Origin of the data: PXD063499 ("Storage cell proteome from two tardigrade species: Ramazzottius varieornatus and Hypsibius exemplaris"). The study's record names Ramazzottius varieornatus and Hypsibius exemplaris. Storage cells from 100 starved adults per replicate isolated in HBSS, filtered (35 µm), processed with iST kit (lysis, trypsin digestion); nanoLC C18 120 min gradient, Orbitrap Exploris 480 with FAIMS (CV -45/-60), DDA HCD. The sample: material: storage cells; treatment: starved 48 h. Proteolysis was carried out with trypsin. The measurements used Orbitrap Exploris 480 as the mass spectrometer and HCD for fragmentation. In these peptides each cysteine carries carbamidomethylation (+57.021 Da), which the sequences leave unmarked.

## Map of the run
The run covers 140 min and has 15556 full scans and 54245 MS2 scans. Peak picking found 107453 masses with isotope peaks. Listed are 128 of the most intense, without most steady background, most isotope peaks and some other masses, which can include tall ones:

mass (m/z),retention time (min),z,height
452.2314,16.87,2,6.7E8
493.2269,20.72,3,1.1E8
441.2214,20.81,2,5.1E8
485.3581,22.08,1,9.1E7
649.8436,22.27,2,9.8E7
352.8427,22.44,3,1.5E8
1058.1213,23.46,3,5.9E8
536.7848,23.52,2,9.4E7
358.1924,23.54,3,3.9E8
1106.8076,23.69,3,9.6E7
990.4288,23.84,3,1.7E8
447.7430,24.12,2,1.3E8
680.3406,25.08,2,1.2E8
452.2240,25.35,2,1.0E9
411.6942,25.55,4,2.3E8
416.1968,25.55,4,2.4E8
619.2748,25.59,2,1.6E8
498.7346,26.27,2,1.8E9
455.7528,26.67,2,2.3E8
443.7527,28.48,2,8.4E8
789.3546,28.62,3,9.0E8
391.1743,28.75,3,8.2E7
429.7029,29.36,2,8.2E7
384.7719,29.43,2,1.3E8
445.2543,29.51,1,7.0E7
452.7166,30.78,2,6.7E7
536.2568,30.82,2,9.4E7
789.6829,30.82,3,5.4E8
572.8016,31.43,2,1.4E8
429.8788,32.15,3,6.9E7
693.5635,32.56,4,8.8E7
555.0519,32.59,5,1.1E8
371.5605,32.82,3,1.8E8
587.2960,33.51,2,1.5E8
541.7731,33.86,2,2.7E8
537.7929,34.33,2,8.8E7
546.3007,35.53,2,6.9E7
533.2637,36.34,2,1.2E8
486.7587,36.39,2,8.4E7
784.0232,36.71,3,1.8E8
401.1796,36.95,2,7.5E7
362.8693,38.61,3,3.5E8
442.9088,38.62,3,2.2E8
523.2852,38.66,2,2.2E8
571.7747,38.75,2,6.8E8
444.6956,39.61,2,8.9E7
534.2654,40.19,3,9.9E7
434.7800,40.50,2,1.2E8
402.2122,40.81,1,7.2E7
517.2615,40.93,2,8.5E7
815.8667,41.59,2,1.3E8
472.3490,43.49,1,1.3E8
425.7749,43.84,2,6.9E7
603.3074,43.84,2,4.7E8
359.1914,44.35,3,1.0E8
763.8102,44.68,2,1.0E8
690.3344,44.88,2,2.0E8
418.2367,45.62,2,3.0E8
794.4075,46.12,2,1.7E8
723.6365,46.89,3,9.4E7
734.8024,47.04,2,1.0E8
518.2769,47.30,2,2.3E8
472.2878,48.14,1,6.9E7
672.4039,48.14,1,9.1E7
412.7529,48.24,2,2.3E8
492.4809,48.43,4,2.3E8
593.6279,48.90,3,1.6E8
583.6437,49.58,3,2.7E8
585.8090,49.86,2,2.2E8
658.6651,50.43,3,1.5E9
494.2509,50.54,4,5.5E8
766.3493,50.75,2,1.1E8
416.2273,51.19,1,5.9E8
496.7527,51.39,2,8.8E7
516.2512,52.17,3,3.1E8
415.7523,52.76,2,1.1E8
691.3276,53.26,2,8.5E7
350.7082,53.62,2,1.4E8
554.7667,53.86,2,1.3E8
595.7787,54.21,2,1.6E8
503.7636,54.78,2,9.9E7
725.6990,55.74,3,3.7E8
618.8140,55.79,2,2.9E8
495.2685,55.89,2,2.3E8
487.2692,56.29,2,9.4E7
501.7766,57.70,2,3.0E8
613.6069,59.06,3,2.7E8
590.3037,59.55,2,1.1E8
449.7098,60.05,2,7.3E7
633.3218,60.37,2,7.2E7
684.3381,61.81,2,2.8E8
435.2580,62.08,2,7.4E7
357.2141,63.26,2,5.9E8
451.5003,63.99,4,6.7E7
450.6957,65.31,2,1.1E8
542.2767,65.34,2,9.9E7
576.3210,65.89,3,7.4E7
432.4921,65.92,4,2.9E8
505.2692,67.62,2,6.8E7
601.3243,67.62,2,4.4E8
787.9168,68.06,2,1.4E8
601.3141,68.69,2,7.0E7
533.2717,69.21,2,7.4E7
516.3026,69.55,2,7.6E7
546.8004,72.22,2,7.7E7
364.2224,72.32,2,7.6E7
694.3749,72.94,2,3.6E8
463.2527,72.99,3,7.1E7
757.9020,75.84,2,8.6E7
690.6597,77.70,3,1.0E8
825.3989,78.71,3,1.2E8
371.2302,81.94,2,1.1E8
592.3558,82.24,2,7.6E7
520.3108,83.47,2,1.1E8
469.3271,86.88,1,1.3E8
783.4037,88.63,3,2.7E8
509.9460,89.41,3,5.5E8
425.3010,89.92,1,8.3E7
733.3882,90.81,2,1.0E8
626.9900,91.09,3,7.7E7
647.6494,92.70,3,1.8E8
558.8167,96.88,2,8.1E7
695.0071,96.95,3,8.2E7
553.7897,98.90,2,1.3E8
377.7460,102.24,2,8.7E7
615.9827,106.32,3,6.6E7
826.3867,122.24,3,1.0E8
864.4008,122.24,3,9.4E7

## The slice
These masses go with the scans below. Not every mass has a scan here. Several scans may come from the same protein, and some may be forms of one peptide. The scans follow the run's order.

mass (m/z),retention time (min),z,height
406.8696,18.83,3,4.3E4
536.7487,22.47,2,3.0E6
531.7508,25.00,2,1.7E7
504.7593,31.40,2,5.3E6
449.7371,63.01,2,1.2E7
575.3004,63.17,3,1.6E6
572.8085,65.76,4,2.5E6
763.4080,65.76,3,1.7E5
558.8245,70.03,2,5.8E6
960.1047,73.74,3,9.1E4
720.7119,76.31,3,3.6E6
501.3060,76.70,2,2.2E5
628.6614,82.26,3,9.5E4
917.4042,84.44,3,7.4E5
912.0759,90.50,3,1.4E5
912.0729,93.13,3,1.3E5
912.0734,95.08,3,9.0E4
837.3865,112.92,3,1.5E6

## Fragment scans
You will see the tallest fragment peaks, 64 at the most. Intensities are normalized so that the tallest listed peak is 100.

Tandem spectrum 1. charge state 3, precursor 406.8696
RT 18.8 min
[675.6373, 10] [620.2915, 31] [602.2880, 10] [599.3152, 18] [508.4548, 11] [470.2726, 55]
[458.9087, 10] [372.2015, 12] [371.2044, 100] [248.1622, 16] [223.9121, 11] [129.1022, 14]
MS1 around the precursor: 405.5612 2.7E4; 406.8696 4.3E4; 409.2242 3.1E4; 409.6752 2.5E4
Proposed sequence: RVDVEDEQTK
Match probability: 0.85
Lower-ranked matches: another sequence or form (prob. 0.15)
Source protein: TEP1-F (RvY_13322, A0A1D1VMF5)
Fragment assignments: y1-H2O (129.1022), y2 (248.1622), b3 (371.2044), b4 (470.2726), b5 (599.3152), y5 (620.2915)

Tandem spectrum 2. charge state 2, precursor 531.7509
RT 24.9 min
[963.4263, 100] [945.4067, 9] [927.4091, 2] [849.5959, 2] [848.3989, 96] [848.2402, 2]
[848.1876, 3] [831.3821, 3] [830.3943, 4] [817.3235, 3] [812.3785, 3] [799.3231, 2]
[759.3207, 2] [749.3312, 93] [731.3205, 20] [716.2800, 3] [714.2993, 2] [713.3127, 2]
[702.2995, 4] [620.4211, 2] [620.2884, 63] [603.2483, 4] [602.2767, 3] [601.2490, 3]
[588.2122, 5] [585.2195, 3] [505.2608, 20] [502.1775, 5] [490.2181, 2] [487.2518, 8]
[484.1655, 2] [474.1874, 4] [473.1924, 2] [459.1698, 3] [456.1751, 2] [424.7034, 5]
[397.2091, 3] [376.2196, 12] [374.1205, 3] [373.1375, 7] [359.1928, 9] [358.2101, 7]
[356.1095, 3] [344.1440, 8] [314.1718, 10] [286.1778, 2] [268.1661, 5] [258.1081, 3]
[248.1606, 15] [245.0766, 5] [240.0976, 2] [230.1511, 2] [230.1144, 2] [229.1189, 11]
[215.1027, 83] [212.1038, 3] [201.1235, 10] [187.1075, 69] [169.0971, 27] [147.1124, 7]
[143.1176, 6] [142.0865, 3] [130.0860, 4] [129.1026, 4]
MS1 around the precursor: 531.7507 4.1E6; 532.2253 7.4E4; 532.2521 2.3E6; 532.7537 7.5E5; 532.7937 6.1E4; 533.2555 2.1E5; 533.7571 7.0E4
Against scan 1, the neutral mass is about 156.10 Da lighter. The peaks in common include that scan's y2 and y5. Moved by the same mass: that scan's b3 to 215.1027 (b2 here), b4 to 314.1718 (b3 here).
Proposed sequence: VDVEDEQTK
Match probability: 0.99
Source protein: TEP1-F (RvY_13322, A0A1D1VMF5)
Fragment assignments: y1-H2O (129.1026), y1-NH3 (130.0860), y1 (147.1124), a2 (187.1075), internal-VE-CO (201.1235), internal-QT-H2O (212.1038), b2 (215.1027), internal-VE (229.1189), internal-QT (230.1144), y2-H2O (230.1511), internal-EQ-H2O (240.0976), internal-ED (245.0766), y2 (248.1606), internal-EQ (258.1081), a3 (286.1778), b3 (314.1718), internal-DVE (344.1440), internal-EDE-H2O (356.1095), y3-H2O (358.2101), y3-NH3 (359.1928), internal-DEQ (373.1375), internal-EDE (374.1205), y3 (376.2196), y7^2 (424.7034), internal-DVED (459.1698), y4-H2O (487.2518), internal-EDEQ (502.1775), y4 (505.2608), y5-H2O (602.2767), y5 (620.2884), y6-H2O (731.3205), y6 (749.3312), y7-H2O (830.3943), y7 (848.3989), y8 (963.4263)

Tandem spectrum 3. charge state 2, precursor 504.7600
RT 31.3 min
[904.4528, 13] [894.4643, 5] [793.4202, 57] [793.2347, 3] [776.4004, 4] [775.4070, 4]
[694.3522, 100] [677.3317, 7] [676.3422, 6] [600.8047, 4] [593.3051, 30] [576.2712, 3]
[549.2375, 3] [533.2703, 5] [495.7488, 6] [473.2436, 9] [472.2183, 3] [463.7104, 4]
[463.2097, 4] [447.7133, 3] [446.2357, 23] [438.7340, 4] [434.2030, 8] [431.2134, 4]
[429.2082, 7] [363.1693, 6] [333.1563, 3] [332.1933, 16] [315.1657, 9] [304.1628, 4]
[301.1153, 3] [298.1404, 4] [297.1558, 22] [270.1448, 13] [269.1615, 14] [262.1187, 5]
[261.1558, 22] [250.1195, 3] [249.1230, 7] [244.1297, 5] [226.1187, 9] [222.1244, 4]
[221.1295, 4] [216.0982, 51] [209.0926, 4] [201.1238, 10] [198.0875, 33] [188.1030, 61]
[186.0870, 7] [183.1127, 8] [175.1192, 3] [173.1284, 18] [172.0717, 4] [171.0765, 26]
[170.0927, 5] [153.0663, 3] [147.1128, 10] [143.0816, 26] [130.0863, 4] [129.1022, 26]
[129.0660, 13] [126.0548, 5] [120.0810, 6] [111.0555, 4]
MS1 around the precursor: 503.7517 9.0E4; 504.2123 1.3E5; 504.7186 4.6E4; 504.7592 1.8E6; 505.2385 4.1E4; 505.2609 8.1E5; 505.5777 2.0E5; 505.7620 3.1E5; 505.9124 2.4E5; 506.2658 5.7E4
Proposed sequence: NTVTFNANK
Match probability: 0.99
Source protein: TEP1-F (RvY_13322, A0A1D1VMF5)
Fragment assignments: immonium F (120.0810), y1-H2O (129.1022), y1-NH3 (130.0863), y1 (147.1128), internal-TV-CO (173.1284), internal-TV-H2O (183.1127), internal-NA (186.0870), a2 (188.1030), b2-H2O (198.0875), internal-TV (201.1238), b2 (216.0982), internal-TF-CO (221.1295), y2-NH3 (244.1297), internal-TF (249.1230), y2 (261.1558), internal-FN (262.1187), y5^2 (297.1558), b3-NH3 (298.1404), b3 (315.1657), y3 (332.1933), internal-FNA (333.1563), internal-TFN (363.1693), y4-NH3 (429.2082), internal-TFNA (434.2030), y8-H2O^2 (438.7340), y4 (446.2357), prec-H2O^2 (495.7488), y5 (593.3051), y6-H2O (676.3422), b6 (677.3317), y6 (694.3522), y7-H2O (775.4070), y7-NH3 (776.4004), y7 (793.4202), y8 (894.4643)

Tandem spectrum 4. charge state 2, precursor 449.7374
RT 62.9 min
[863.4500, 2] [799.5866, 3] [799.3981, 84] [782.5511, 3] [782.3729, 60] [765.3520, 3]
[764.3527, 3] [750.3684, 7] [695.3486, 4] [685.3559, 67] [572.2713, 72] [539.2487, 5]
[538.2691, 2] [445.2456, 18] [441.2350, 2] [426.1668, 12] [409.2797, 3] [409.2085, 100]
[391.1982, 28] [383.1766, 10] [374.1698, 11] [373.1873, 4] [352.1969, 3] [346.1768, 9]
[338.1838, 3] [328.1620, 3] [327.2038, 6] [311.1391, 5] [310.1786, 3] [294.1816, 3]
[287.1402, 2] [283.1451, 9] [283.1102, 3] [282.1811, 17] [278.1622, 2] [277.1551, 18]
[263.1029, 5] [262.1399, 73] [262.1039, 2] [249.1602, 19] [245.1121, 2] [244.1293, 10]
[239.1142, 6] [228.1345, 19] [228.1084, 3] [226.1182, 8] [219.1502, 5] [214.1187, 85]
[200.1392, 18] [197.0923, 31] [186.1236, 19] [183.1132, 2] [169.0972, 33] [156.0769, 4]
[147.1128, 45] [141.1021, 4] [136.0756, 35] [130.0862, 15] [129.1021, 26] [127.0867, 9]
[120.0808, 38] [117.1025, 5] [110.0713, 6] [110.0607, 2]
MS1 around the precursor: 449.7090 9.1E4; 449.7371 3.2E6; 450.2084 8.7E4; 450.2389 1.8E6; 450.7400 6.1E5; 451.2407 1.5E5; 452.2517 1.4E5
Proposed sequence: VNLYFDK
Match probability: 0.50
Lower-ranked matches: VNIYFDK (prob. 0.50)
Mass alone cannot separate the I and L versions.
Source protein: TEP1-F (RvY_13322, A0A1D1VMF5)
Fragment assignments under the best match: immonium F (120.0808), y1-H2O (129.1021), y1-NH3 (130.0862), immonium Y (136.0756), y1 (147.1128), a2 (186.1236), b2-NH3 (197.0923), internal-NL-CO (200.1392), b2 (214.1187), internal-NL (228.1345), y2-H2O (244.1293), y2-NH3 (245.1121), internal-LY-CO (249.1602), y2 (262.1399), internal-FD (263.1029), internal-LY (277.1551), internal-YF-CO (283.1451), b3-NH3 (310.1786), internal-YF (311.1391), b3 (327.2038), y3-H2O (391.1982), y3 (409.2085), internal-YFD (426.1668), internal-NLYF (538.2691), internal-LYFD (539.2487), y4 (572.2713), y5 (685.3559), y6-NH3 (782.3729), y6 (799.3981)

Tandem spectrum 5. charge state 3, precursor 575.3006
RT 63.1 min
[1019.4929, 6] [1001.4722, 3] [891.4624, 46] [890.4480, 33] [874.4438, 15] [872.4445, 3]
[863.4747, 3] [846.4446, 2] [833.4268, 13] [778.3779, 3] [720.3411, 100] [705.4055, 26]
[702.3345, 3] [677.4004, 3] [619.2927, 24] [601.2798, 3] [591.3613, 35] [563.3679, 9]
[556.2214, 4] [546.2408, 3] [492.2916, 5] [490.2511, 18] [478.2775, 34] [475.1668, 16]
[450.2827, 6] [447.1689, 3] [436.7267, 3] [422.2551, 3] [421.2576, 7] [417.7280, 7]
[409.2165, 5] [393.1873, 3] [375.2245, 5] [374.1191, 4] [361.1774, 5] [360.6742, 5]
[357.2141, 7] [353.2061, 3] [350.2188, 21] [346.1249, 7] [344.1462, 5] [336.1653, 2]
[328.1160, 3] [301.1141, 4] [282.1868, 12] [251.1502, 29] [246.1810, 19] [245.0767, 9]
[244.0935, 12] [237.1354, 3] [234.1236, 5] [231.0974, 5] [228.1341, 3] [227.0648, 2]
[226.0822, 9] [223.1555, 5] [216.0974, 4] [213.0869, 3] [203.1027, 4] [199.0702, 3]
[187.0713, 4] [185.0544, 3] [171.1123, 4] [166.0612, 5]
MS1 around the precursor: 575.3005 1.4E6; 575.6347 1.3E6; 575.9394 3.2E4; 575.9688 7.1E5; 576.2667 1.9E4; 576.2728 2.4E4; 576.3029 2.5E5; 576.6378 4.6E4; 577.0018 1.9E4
Proposed sequence: LHVAGINEGITEDEVK
Match probability: 0.99
Source protein: Uncharacterized protein (RvY_10096-1, A0A1D1VDR1)
Fragment assignments: internal-VA (171.1123), internal-EG (187.0713), internal-TE-CO (203.1027), internal-TE-H2O (213.0869), internal-NE-CO (216.0974), a2 (223.1555), internal-NE-H2O (226.0822), internal-ED-H2O (227.0648), internal-IN (228.1341), internal-TE (231.0974), internal-HV (237.1354), internal-NE (244.0935), internal-ED (245.0767), y2 (246.1810), b2 (251.1502), internal-NEG (301.1141), internal-TED-H2O (328.1160), internal-DEV (344.1462), internal-TED (346.1249), b3 (350.2188), b7^2 (353.2061), y3-H2O (357.2141), y6^2 (360.6742), internal-EDE (374.1191), y3 (375.2245), b8-NH3^2 (409.2165), b8^2 (417.7280), b4 (421.2576), y8-H2O^2 (436.7267), a5 (450.2827), internal-TEDE (475.1668), b5 (478.2775), y4 (490.2511), a6 (563.3679), b6 (591.3613), y5-H2O (601.2798), y5 (619.2927), y6-H2O (702.3345), b7 (705.4055), y6 (720.3411), y7 (833.4268), a9 (863.4747), y8-H2O (872.4445), b9-NH3 (874.4438), y8 (890.4480), b9 (891.4624), y9-H2O (1001.4722), y9 (1019.4929)

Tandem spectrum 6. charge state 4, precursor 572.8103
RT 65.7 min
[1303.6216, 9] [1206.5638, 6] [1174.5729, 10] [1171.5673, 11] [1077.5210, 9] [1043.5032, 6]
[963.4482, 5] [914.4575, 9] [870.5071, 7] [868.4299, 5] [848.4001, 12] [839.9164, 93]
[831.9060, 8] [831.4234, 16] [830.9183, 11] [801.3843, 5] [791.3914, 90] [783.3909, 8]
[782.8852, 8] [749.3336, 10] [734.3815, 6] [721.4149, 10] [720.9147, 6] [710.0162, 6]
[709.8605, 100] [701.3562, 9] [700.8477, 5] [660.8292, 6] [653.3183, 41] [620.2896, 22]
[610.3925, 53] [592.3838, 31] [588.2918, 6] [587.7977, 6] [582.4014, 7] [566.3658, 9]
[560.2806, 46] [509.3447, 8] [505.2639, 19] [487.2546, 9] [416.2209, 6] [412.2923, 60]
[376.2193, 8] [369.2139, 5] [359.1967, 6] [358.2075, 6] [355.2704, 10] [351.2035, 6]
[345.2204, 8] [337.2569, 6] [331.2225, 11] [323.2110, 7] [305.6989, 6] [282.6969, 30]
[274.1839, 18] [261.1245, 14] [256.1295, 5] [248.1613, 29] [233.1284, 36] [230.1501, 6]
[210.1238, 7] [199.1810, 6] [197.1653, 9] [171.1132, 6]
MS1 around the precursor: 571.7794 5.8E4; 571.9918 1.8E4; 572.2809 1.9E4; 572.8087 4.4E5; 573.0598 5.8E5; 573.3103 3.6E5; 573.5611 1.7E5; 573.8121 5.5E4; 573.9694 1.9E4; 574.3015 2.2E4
Relative to scan 2, this peptide measures about 1225.72 Da heavier. Shared peaks include scan 2's y2, y3, y4, y5, y6 and y7.
Proposed sequence: KLIGPTPYLSRVDVEDEQTK
Match probability: 0.99
Source protein: TEP1-F (RvY_13322, A0A1D1VMF5)
Fragment assignments: internal-IG (171.1132), y2-H2O (230.1501), internal-PY-CO (233.1284), y2 (248.1613), internal-GPT (256.1295), internal-PY (261.1245), b6^2 (305.6989), b3-H2O (337.2569), b7-H2O^2 (345.2204), b3 (355.2704), y3-H2O (358.2075), y3-NH3 (359.1967), internal-IGPT (369.2139), y3 (376.2193), b4 (412.2923), y4-H2O (487.2546), y4 (505.2639), b5 (509.3447), y14^3 (560.2806), a6 (582.4014), b6-H2O (592.3838), b6 (610.3925), y5 (620.2896), y11^2 (653.3183), y12^2 (709.8605), b13^2 (720.9147), b13^2 iso1 (721.4149), y6 (749.3336), y13-NH3^2 (782.8852), y13-NH3^2 iso1 (783.3909), y13^2 (791.3914), y14-H2O^2 (830.9183), y14-H2O^2 iso1 (831.4234), y14^2 (839.9164), y7 (848.4001), b8 (870.5071)

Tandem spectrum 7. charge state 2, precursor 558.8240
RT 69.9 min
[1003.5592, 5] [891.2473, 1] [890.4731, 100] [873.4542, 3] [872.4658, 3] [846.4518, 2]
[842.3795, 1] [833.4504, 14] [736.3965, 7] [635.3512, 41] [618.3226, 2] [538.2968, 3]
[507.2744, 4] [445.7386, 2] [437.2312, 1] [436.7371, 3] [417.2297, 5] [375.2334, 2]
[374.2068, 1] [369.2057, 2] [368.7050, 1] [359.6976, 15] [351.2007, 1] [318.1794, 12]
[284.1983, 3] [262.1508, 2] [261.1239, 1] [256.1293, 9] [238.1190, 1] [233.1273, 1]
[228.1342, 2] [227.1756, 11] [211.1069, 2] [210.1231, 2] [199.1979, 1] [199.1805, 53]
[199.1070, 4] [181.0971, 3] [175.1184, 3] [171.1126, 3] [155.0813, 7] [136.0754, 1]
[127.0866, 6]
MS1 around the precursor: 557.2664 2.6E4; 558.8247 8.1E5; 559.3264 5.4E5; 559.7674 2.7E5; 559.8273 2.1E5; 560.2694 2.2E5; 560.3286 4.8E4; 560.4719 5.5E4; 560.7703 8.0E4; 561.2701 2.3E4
Proposed sequence: LIGPTPYLSR
Match probability: 0.99
Source protein: TEP1-F (RvY_13322, A0A1D1VMF5)
Fragment assignments: internal-GP-CO (127.0866), immonium Y (136.0754), internal-GP (155.0813), internal-IG (171.1126), y1 (175.1184), internal-PT-H2O (181.0971), internal-PT (199.1070), a2 (199.1805), b2 (227.1756), internal-PY-CO (233.1273), internal-GPT-H2O (238.1190), internal-GPT (256.1293), internal-PY (261.1239), y2 (262.1508), b3 (284.1983), y5^2 (318.1794), y6-H2O^2 (359.6976), y6^2 (368.7050), internal-PYL (374.2068), y3 (375.2334), y7^2 (417.2297), y8-H2O^2 (436.7371), y8-NH3^2 (437.2312), y8^2 (445.7386), y4 (538.2968), y5-NH3 (618.3226), y5 (635.3512), y6 (736.3965), y7 (833.4504), y8-H2O (872.4658), y8-NH3 (873.4542), y8 (890.4731), y9 (1003.5592)

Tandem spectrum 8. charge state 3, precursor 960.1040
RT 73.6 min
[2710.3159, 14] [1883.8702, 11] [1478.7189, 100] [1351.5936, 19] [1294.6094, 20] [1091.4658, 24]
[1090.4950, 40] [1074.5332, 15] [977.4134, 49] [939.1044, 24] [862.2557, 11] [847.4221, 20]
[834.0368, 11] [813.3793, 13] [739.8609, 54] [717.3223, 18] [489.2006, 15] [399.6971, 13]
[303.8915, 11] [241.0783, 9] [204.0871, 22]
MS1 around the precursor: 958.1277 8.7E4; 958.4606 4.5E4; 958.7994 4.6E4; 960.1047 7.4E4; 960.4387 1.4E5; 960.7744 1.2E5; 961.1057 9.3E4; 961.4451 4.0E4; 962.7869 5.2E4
Proposed sequence: TPSNM[Oxidation]AVMEIYM[Oxidation]PSGYQVDEEQAKK
Match probability: 0.80
Lower-ranked matches: TPSNMAVM[Oxidation]EIYM[Oxidation]PSGYQVDEEQAKK (prob. 0.05); another sequence or form (prob. 0.15)
The site of the modification is ambiguous.
Source protein: TEP1-F (RvY_13322, A0A1D1VMF5)
Fragment assignments under the best match: b7 (717.3223), y13^2 (739.8609), y14^2 (813.3793), y7 (847.4221), b9 (977.4134), y9 (1074.5332), b10 (1090.4950), y11 (1294.6094), y13 (1478.7189), y16-H2O (1883.8702)

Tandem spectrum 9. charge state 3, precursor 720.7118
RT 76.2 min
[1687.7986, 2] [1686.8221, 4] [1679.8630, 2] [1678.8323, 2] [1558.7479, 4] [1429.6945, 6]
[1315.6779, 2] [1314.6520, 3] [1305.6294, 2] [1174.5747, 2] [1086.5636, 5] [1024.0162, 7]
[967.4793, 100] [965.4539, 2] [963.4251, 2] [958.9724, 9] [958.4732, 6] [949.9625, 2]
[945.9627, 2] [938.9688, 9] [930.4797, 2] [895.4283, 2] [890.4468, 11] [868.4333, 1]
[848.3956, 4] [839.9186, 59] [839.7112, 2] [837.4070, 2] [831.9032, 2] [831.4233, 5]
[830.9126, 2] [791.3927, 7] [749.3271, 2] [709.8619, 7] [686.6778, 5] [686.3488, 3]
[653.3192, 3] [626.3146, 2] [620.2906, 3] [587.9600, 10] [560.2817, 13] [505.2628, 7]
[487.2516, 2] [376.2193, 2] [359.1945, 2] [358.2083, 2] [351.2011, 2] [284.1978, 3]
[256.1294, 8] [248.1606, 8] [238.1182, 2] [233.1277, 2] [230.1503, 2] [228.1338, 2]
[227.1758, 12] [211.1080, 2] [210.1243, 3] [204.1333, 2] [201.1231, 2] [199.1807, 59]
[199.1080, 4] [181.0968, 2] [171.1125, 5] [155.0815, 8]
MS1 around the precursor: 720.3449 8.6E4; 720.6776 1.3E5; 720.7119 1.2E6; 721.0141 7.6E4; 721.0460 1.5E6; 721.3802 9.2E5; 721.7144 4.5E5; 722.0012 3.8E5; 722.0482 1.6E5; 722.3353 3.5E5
Against scan 6, this peptide measures about 128.10 Da lighter. The peaks in common include that scan's y4, y5, y6, y7, y11^2, y12^2, y13^2 and y14^2. Moved by the same mass: scan 6's b3 to 227.1758 (b2 here), b4 to 284.1978 (b3 here).
Proposed sequence: LIGPTPYLSRVDVEDEQTK
Match probability: 0.99
Source protein: TEP1-F (RvY_13322, A0A1D1VMF5)
Fragment assignments: internal-GP (155.0815), internal-IG (171.1125), internal-PT-H2O (181.0968), internal-PT (199.1080), a2 (199.1807), internal-LS (201.1231), b2 (227.1758), y2-H2O (230.1503), internal-GPT-H2O (238.1182), y2 (248.1606), internal-GPT (256.1294), b3 (284.1978), y3-H2O (358.2083), y3-NH3 (359.1945), y3 (376.2193), y4-H2O (487.2516), y4 (505.2628), y5 (620.2906), y16^3 (626.3146), y11^2 (653.3192), y12^2 (709.8619), y6 (749.3271), y13^2 (791.3927), y14-H2O^2 (830.9126), y14^2 (839.9186), y7 (848.3956), y15^2 (890.4468), y16^2 (938.9688), y17-H2O^2 (958.4732), y17-NH3^2 (958.9724), y8 (963.4251), y17^2 (967.4793), y18^2 (1024.0162), y11 (1305.6294), y14 (1678.8323)

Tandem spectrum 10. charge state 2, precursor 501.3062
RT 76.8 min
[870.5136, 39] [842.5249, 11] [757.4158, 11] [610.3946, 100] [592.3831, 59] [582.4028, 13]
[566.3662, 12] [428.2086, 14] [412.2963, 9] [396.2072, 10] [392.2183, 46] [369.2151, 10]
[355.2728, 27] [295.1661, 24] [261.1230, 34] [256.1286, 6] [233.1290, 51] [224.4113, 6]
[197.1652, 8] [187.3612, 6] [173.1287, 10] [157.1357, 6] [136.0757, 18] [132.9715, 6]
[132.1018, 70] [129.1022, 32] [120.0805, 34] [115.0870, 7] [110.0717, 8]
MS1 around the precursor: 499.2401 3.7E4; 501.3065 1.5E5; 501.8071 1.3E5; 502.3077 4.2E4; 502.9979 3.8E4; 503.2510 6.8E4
Relative to scan 6, the neutral mass is about 1286.61 Da lighter. Recurring here: that scan's b3, b4, b6 and b8.
Proposed sequence: KLIGPTPYL
Match probability: 0.99
Source protein: TEP1-F (RvY_13322, A0A1D1VMF5)
Fragment assignments: y1 (132.1018), immonium Y (136.0757), internal-PY-CO (233.1290), internal-GPT (256.1286), internal-PY (261.1230), y2 (295.1661), b3 (355.2728), internal-IGPT (369.2151), y3 (392.2183), b4 (412.2963), a6 (582.4028), b6-H2O (592.3831), b6 (610.3946), b8 (870.5136)

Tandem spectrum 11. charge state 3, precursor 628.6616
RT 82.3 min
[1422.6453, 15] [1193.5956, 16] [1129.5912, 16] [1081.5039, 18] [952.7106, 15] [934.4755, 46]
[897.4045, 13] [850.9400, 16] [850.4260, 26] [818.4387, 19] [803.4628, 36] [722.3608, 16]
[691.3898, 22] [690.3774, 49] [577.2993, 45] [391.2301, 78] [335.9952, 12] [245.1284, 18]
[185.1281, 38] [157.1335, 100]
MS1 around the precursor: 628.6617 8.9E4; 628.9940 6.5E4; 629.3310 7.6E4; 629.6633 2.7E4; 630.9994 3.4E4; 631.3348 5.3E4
Proposed sequence: ALANAHIDGAM[Oxidation]ILGEPFK
Match probability: 0.90
Source protein: ABC1 atypical kinase-like domain-containing protein (RvY_05159-1, A0A1D1UUP4)
Fragment assignments: a2 (157.1335), b2 (185.1281), internal-PF (245.1284), y3 (391.2301), y5 (577.2993), y6 (690.3774), b7 (691.3898), y13^2 (722.3608), y7 (803.4628), y16^2 (850.4260), b10 (934.4755), b11 (1081.5039), y11-CH4SO (1129.5912), y11 (1193.5956)

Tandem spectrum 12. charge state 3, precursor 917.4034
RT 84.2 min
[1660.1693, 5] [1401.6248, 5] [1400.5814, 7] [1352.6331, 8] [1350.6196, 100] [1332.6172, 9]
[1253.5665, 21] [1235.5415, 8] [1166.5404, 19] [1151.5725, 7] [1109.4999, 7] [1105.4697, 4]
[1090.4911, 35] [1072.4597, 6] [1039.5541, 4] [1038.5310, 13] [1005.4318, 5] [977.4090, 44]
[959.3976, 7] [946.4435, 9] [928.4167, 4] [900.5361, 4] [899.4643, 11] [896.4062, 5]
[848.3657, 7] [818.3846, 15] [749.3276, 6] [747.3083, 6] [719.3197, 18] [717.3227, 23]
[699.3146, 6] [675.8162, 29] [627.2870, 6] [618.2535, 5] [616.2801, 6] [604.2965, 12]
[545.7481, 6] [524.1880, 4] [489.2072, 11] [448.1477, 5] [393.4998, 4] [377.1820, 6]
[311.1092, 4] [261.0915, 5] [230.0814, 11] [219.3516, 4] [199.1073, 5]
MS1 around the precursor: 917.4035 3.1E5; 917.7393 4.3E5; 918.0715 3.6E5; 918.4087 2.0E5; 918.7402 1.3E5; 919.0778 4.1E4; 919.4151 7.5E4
Proposed sequence: TPSNM[Oxidation]AVMEIYM[Oxidation]PSGYQVDEEQAK
Match probability: 0.95
Source protein: TEP1-F (RvY_13322, A0A1D1VMF5)
Fragment assignments: b2 (199.1073), internal-ME (261.0915), y5 (604.2965), internal-PSNM[Oxidation]AV (616.2801), b6 (618.2535), y11^2 (627.2870), y12^2 (675.8162), b7-H2O (699.3146), b7 (717.3227), y6 (719.3197), y13^2 (749.3276), y7 (818.3846), b8 (848.3657), y8 (946.4435), b9-H2O (959.3976), b9 (977.4090), b10 (1090.4911), y9 (1109.4999), y10 (1166.5404), b11-H2O (1235.5415), b11 (1253.5665), y12-H2O (1332.6172), y12 (1350.6196), b12 (1400.5814)

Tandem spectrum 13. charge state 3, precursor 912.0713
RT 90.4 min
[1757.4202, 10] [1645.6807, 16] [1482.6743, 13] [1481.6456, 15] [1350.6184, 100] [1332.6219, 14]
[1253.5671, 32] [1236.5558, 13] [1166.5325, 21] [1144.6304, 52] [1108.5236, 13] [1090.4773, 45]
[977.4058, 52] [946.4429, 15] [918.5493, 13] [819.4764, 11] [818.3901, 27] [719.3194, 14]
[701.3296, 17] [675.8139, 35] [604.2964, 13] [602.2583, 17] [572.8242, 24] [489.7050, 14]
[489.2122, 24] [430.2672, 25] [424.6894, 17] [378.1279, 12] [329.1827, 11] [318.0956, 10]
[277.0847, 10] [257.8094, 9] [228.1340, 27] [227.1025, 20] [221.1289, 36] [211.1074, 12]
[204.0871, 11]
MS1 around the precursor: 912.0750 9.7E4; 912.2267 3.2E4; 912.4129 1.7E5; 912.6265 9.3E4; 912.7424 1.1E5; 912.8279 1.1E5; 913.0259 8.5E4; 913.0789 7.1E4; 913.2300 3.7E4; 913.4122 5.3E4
Compared with scan 12, this peptide measures about 16.00 Da lighter. Recurring here: that scan's b11, y5, y6, y7, y8, y10, y12 and y12^2. Shifted by that mass: that scan's b6 to 602.2583, b7 to 701.3296.
Proposed sequence: TPSNMAVM[Oxidation]EIYMPSGYQVDEEQAK
Match probability: 0.98
Source protein: TEP1-F (RvY_13322, A0A1D1VMF5)
Fragment assignments: internal-QV (228.1340), internal-M[Oxidation]E (277.0847), y3-NH3 (329.1827), b6 (602.2583), y5 (604.2964), y12^2 (675.8139), b7 (701.3296), y6 (719.3194), y7 (818.3901), y8 (946.4429), b9 (977.4058), y10 (1166.5325), b11 (1253.5671), y12-H2O (1332.6219), y12 (1350.6184), b13 (1481.6456)

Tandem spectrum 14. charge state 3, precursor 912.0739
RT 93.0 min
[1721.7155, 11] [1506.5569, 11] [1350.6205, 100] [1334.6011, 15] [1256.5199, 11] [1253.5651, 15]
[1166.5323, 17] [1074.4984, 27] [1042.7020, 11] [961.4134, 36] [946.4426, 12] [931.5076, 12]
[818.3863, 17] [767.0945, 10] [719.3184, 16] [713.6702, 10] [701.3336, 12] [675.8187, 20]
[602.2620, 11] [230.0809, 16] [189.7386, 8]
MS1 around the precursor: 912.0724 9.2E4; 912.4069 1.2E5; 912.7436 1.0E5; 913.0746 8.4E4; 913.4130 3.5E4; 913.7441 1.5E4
Same precursor as scan 13, but 3 min later. A modification may sit on another residue here, which would move the fragments between the two sites. The peaks in common include that scan's b6, b7, y6, y7, y8, y10, y12 and y12^2.
Proposed sequence: TPSNMAVMEIYM[Oxidation]PSGYQVDEEQAK
Match probability: 0.90
Source protein: TEP1-F (RvY_13322, A0A1D1VMF5)
Fragment assignments: b6 (602.2620), y12^2 (675.8187), b7 (701.3336), y6 (719.3184), y7 (818.3863), y8 (946.4426), b9 (961.4134), b10 (1074.4984), y10 (1166.5323), y11 (1253.5651), y12 (1350.6205)

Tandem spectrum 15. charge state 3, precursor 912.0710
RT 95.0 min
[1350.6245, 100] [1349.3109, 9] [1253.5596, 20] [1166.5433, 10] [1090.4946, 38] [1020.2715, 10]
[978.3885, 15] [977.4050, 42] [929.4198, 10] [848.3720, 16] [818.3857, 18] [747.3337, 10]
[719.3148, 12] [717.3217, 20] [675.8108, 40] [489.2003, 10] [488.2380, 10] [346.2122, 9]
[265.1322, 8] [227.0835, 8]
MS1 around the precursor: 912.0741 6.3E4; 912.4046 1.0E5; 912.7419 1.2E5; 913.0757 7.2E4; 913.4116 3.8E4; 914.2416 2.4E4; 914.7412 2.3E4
Same precursor as scan 13, but 5 min later. A modification may sit on another residue here, which would move the fragments between the two sites. Shared peaks include scan 13's b9, b11, y6, y7, y10, y12 and y12^2.
Proposed sequence: TPSNM[Oxidation]AVMEIYMPSGYQVDEEQAK
Match probability: 0.85
Lower-ranked matches: another sequence or form (prob. 0.15)
Source protein: TEP1-F (RvY_13322, A0A1D1VMF5)
Fragment assignments: y3 (346.2122), y12^2 (675.8108), b7 (717.3217), y6 (719.3148), y7 (818.3857), b8 (848.3720), y8-NH3 (929.4198), b9 (977.4050), b10 (1090.4946), y10 (1166.5433), b11 (1253.5596), y12 (1350.6245)

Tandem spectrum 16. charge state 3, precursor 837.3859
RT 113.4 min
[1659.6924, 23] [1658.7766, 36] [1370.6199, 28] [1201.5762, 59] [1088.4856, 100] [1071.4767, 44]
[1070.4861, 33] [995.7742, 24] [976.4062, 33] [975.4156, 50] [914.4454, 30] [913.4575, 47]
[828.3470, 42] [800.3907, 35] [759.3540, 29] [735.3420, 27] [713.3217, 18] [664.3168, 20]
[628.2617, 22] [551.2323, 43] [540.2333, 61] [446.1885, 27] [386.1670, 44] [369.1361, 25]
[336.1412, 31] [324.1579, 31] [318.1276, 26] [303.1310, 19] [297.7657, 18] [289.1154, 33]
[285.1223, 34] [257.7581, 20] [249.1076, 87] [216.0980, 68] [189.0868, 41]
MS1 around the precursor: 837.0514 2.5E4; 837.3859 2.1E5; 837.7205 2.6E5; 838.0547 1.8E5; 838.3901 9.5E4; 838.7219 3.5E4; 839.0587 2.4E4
Proposed sequence: SSNPPETDFLIGDTDSVAISQSTE
Match probability: 0.99
Source protein: TEP1-F (RvY_13322, A0A1D1VMF5)
Fragment assignments: internal-ST (189.0868), internal-SQ (216.0980), y2 (249.1076), internal-SQS-H2O (285.1223), b3 (289.1154), internal-SQS (303.1310), y3-H2O (318.1276), internal-PPE (324.1579), y3 (336.1412), b4-NH3 (369.1361), b4 (386.1670), y4-H2O (446.1885), internal-PPETD (540.2333), y5 (551.2323), y6 (664.3168), b7 (713.3217), y7 (735.3420), b8 (828.3470), b9 (975.4156), b10-H2O (1070.4861), b10-NH3 (1071.4767), b10 (1088.4856), b11 (1201.5762), b16-NH3 (1659.6924)

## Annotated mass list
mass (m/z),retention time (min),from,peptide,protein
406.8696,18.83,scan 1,RVDVEDEQTK,TEP1-F (A0A1D1VMF5)
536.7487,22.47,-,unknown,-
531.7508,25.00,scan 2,VDVEDEQTK,TEP1-F (A0A1D1VMF5)
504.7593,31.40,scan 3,NTVTFNANK,TEP1-F (A0A1D1VMF5)
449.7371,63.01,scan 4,VNLYFDK (I or L uncertain),TEP1-F (A0A1D1VMF5)
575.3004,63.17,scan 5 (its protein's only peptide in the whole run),LHVAGINEGITEDEVK,Uncharacterized protein (A0A1D1VDR1) (rests on one peptide)
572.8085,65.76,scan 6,KLIGPTPYLSRVDVEDEQTK,TEP1-F (A0A1D1VMF5)
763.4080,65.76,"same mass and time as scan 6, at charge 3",KLIGPTPYLSRVDVEDEQTK,TEP1-F (A0A1D1VMF5)
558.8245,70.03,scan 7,LIGPTPYLSR,TEP1-F (A0A1D1VMF5)
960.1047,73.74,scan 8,TPSNM[Oxidation]AVMEIYM[Oxidation]PSGYQVDEEQAKK (site uncertain),TEP1-F (A0A1D1VMF5)
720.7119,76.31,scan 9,LIGPTPYLSRVDVEDEQTK,TEP1-F (A0A1D1VMF5)
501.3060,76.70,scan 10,KLIGPTPYL,TEP1-F (A0A1D1VMF5)
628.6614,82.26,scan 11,ALANAHIDGAM[Oxidation]ILGEPFK,ABC1 atypical kinase-like domain-containing protein (A0A1D1UUP4)
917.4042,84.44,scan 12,TPSNM[Oxidation]AVMEIYM[Oxidation]PSGYQVDEEQAK,TEP1-F (A0A1D1VMF5)
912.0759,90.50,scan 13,TPSNMAVM[Oxidation]EIYMPSGYQVDEEQAK,TEP1-F (A0A1D1VMF5)
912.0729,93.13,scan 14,TPSNMAVMEIYM[Oxidation]PSGYQVDEEQAK,TEP1-F (A0A1D1VMF5)
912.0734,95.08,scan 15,TPSNM[Oxidation]AVMEIYMPSGYQVDEEQAK,TEP1-F (A0A1D1VMF5)
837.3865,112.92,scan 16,SSNPPETDFLIGDTDSVAISQSTE,TEP1-F (A0A1D1VMF5)

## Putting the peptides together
- Scans 1, 2, 3, 4, 6, 7, 8, 9, 10, 12, 13, 14, 15 and 16: 11 peptides of TEP1-F (RvY_13322, A0A1D1VMF5). These scans cover residues 1391-1441, 1479-1487 and 1489-1512 of its 1512 residues.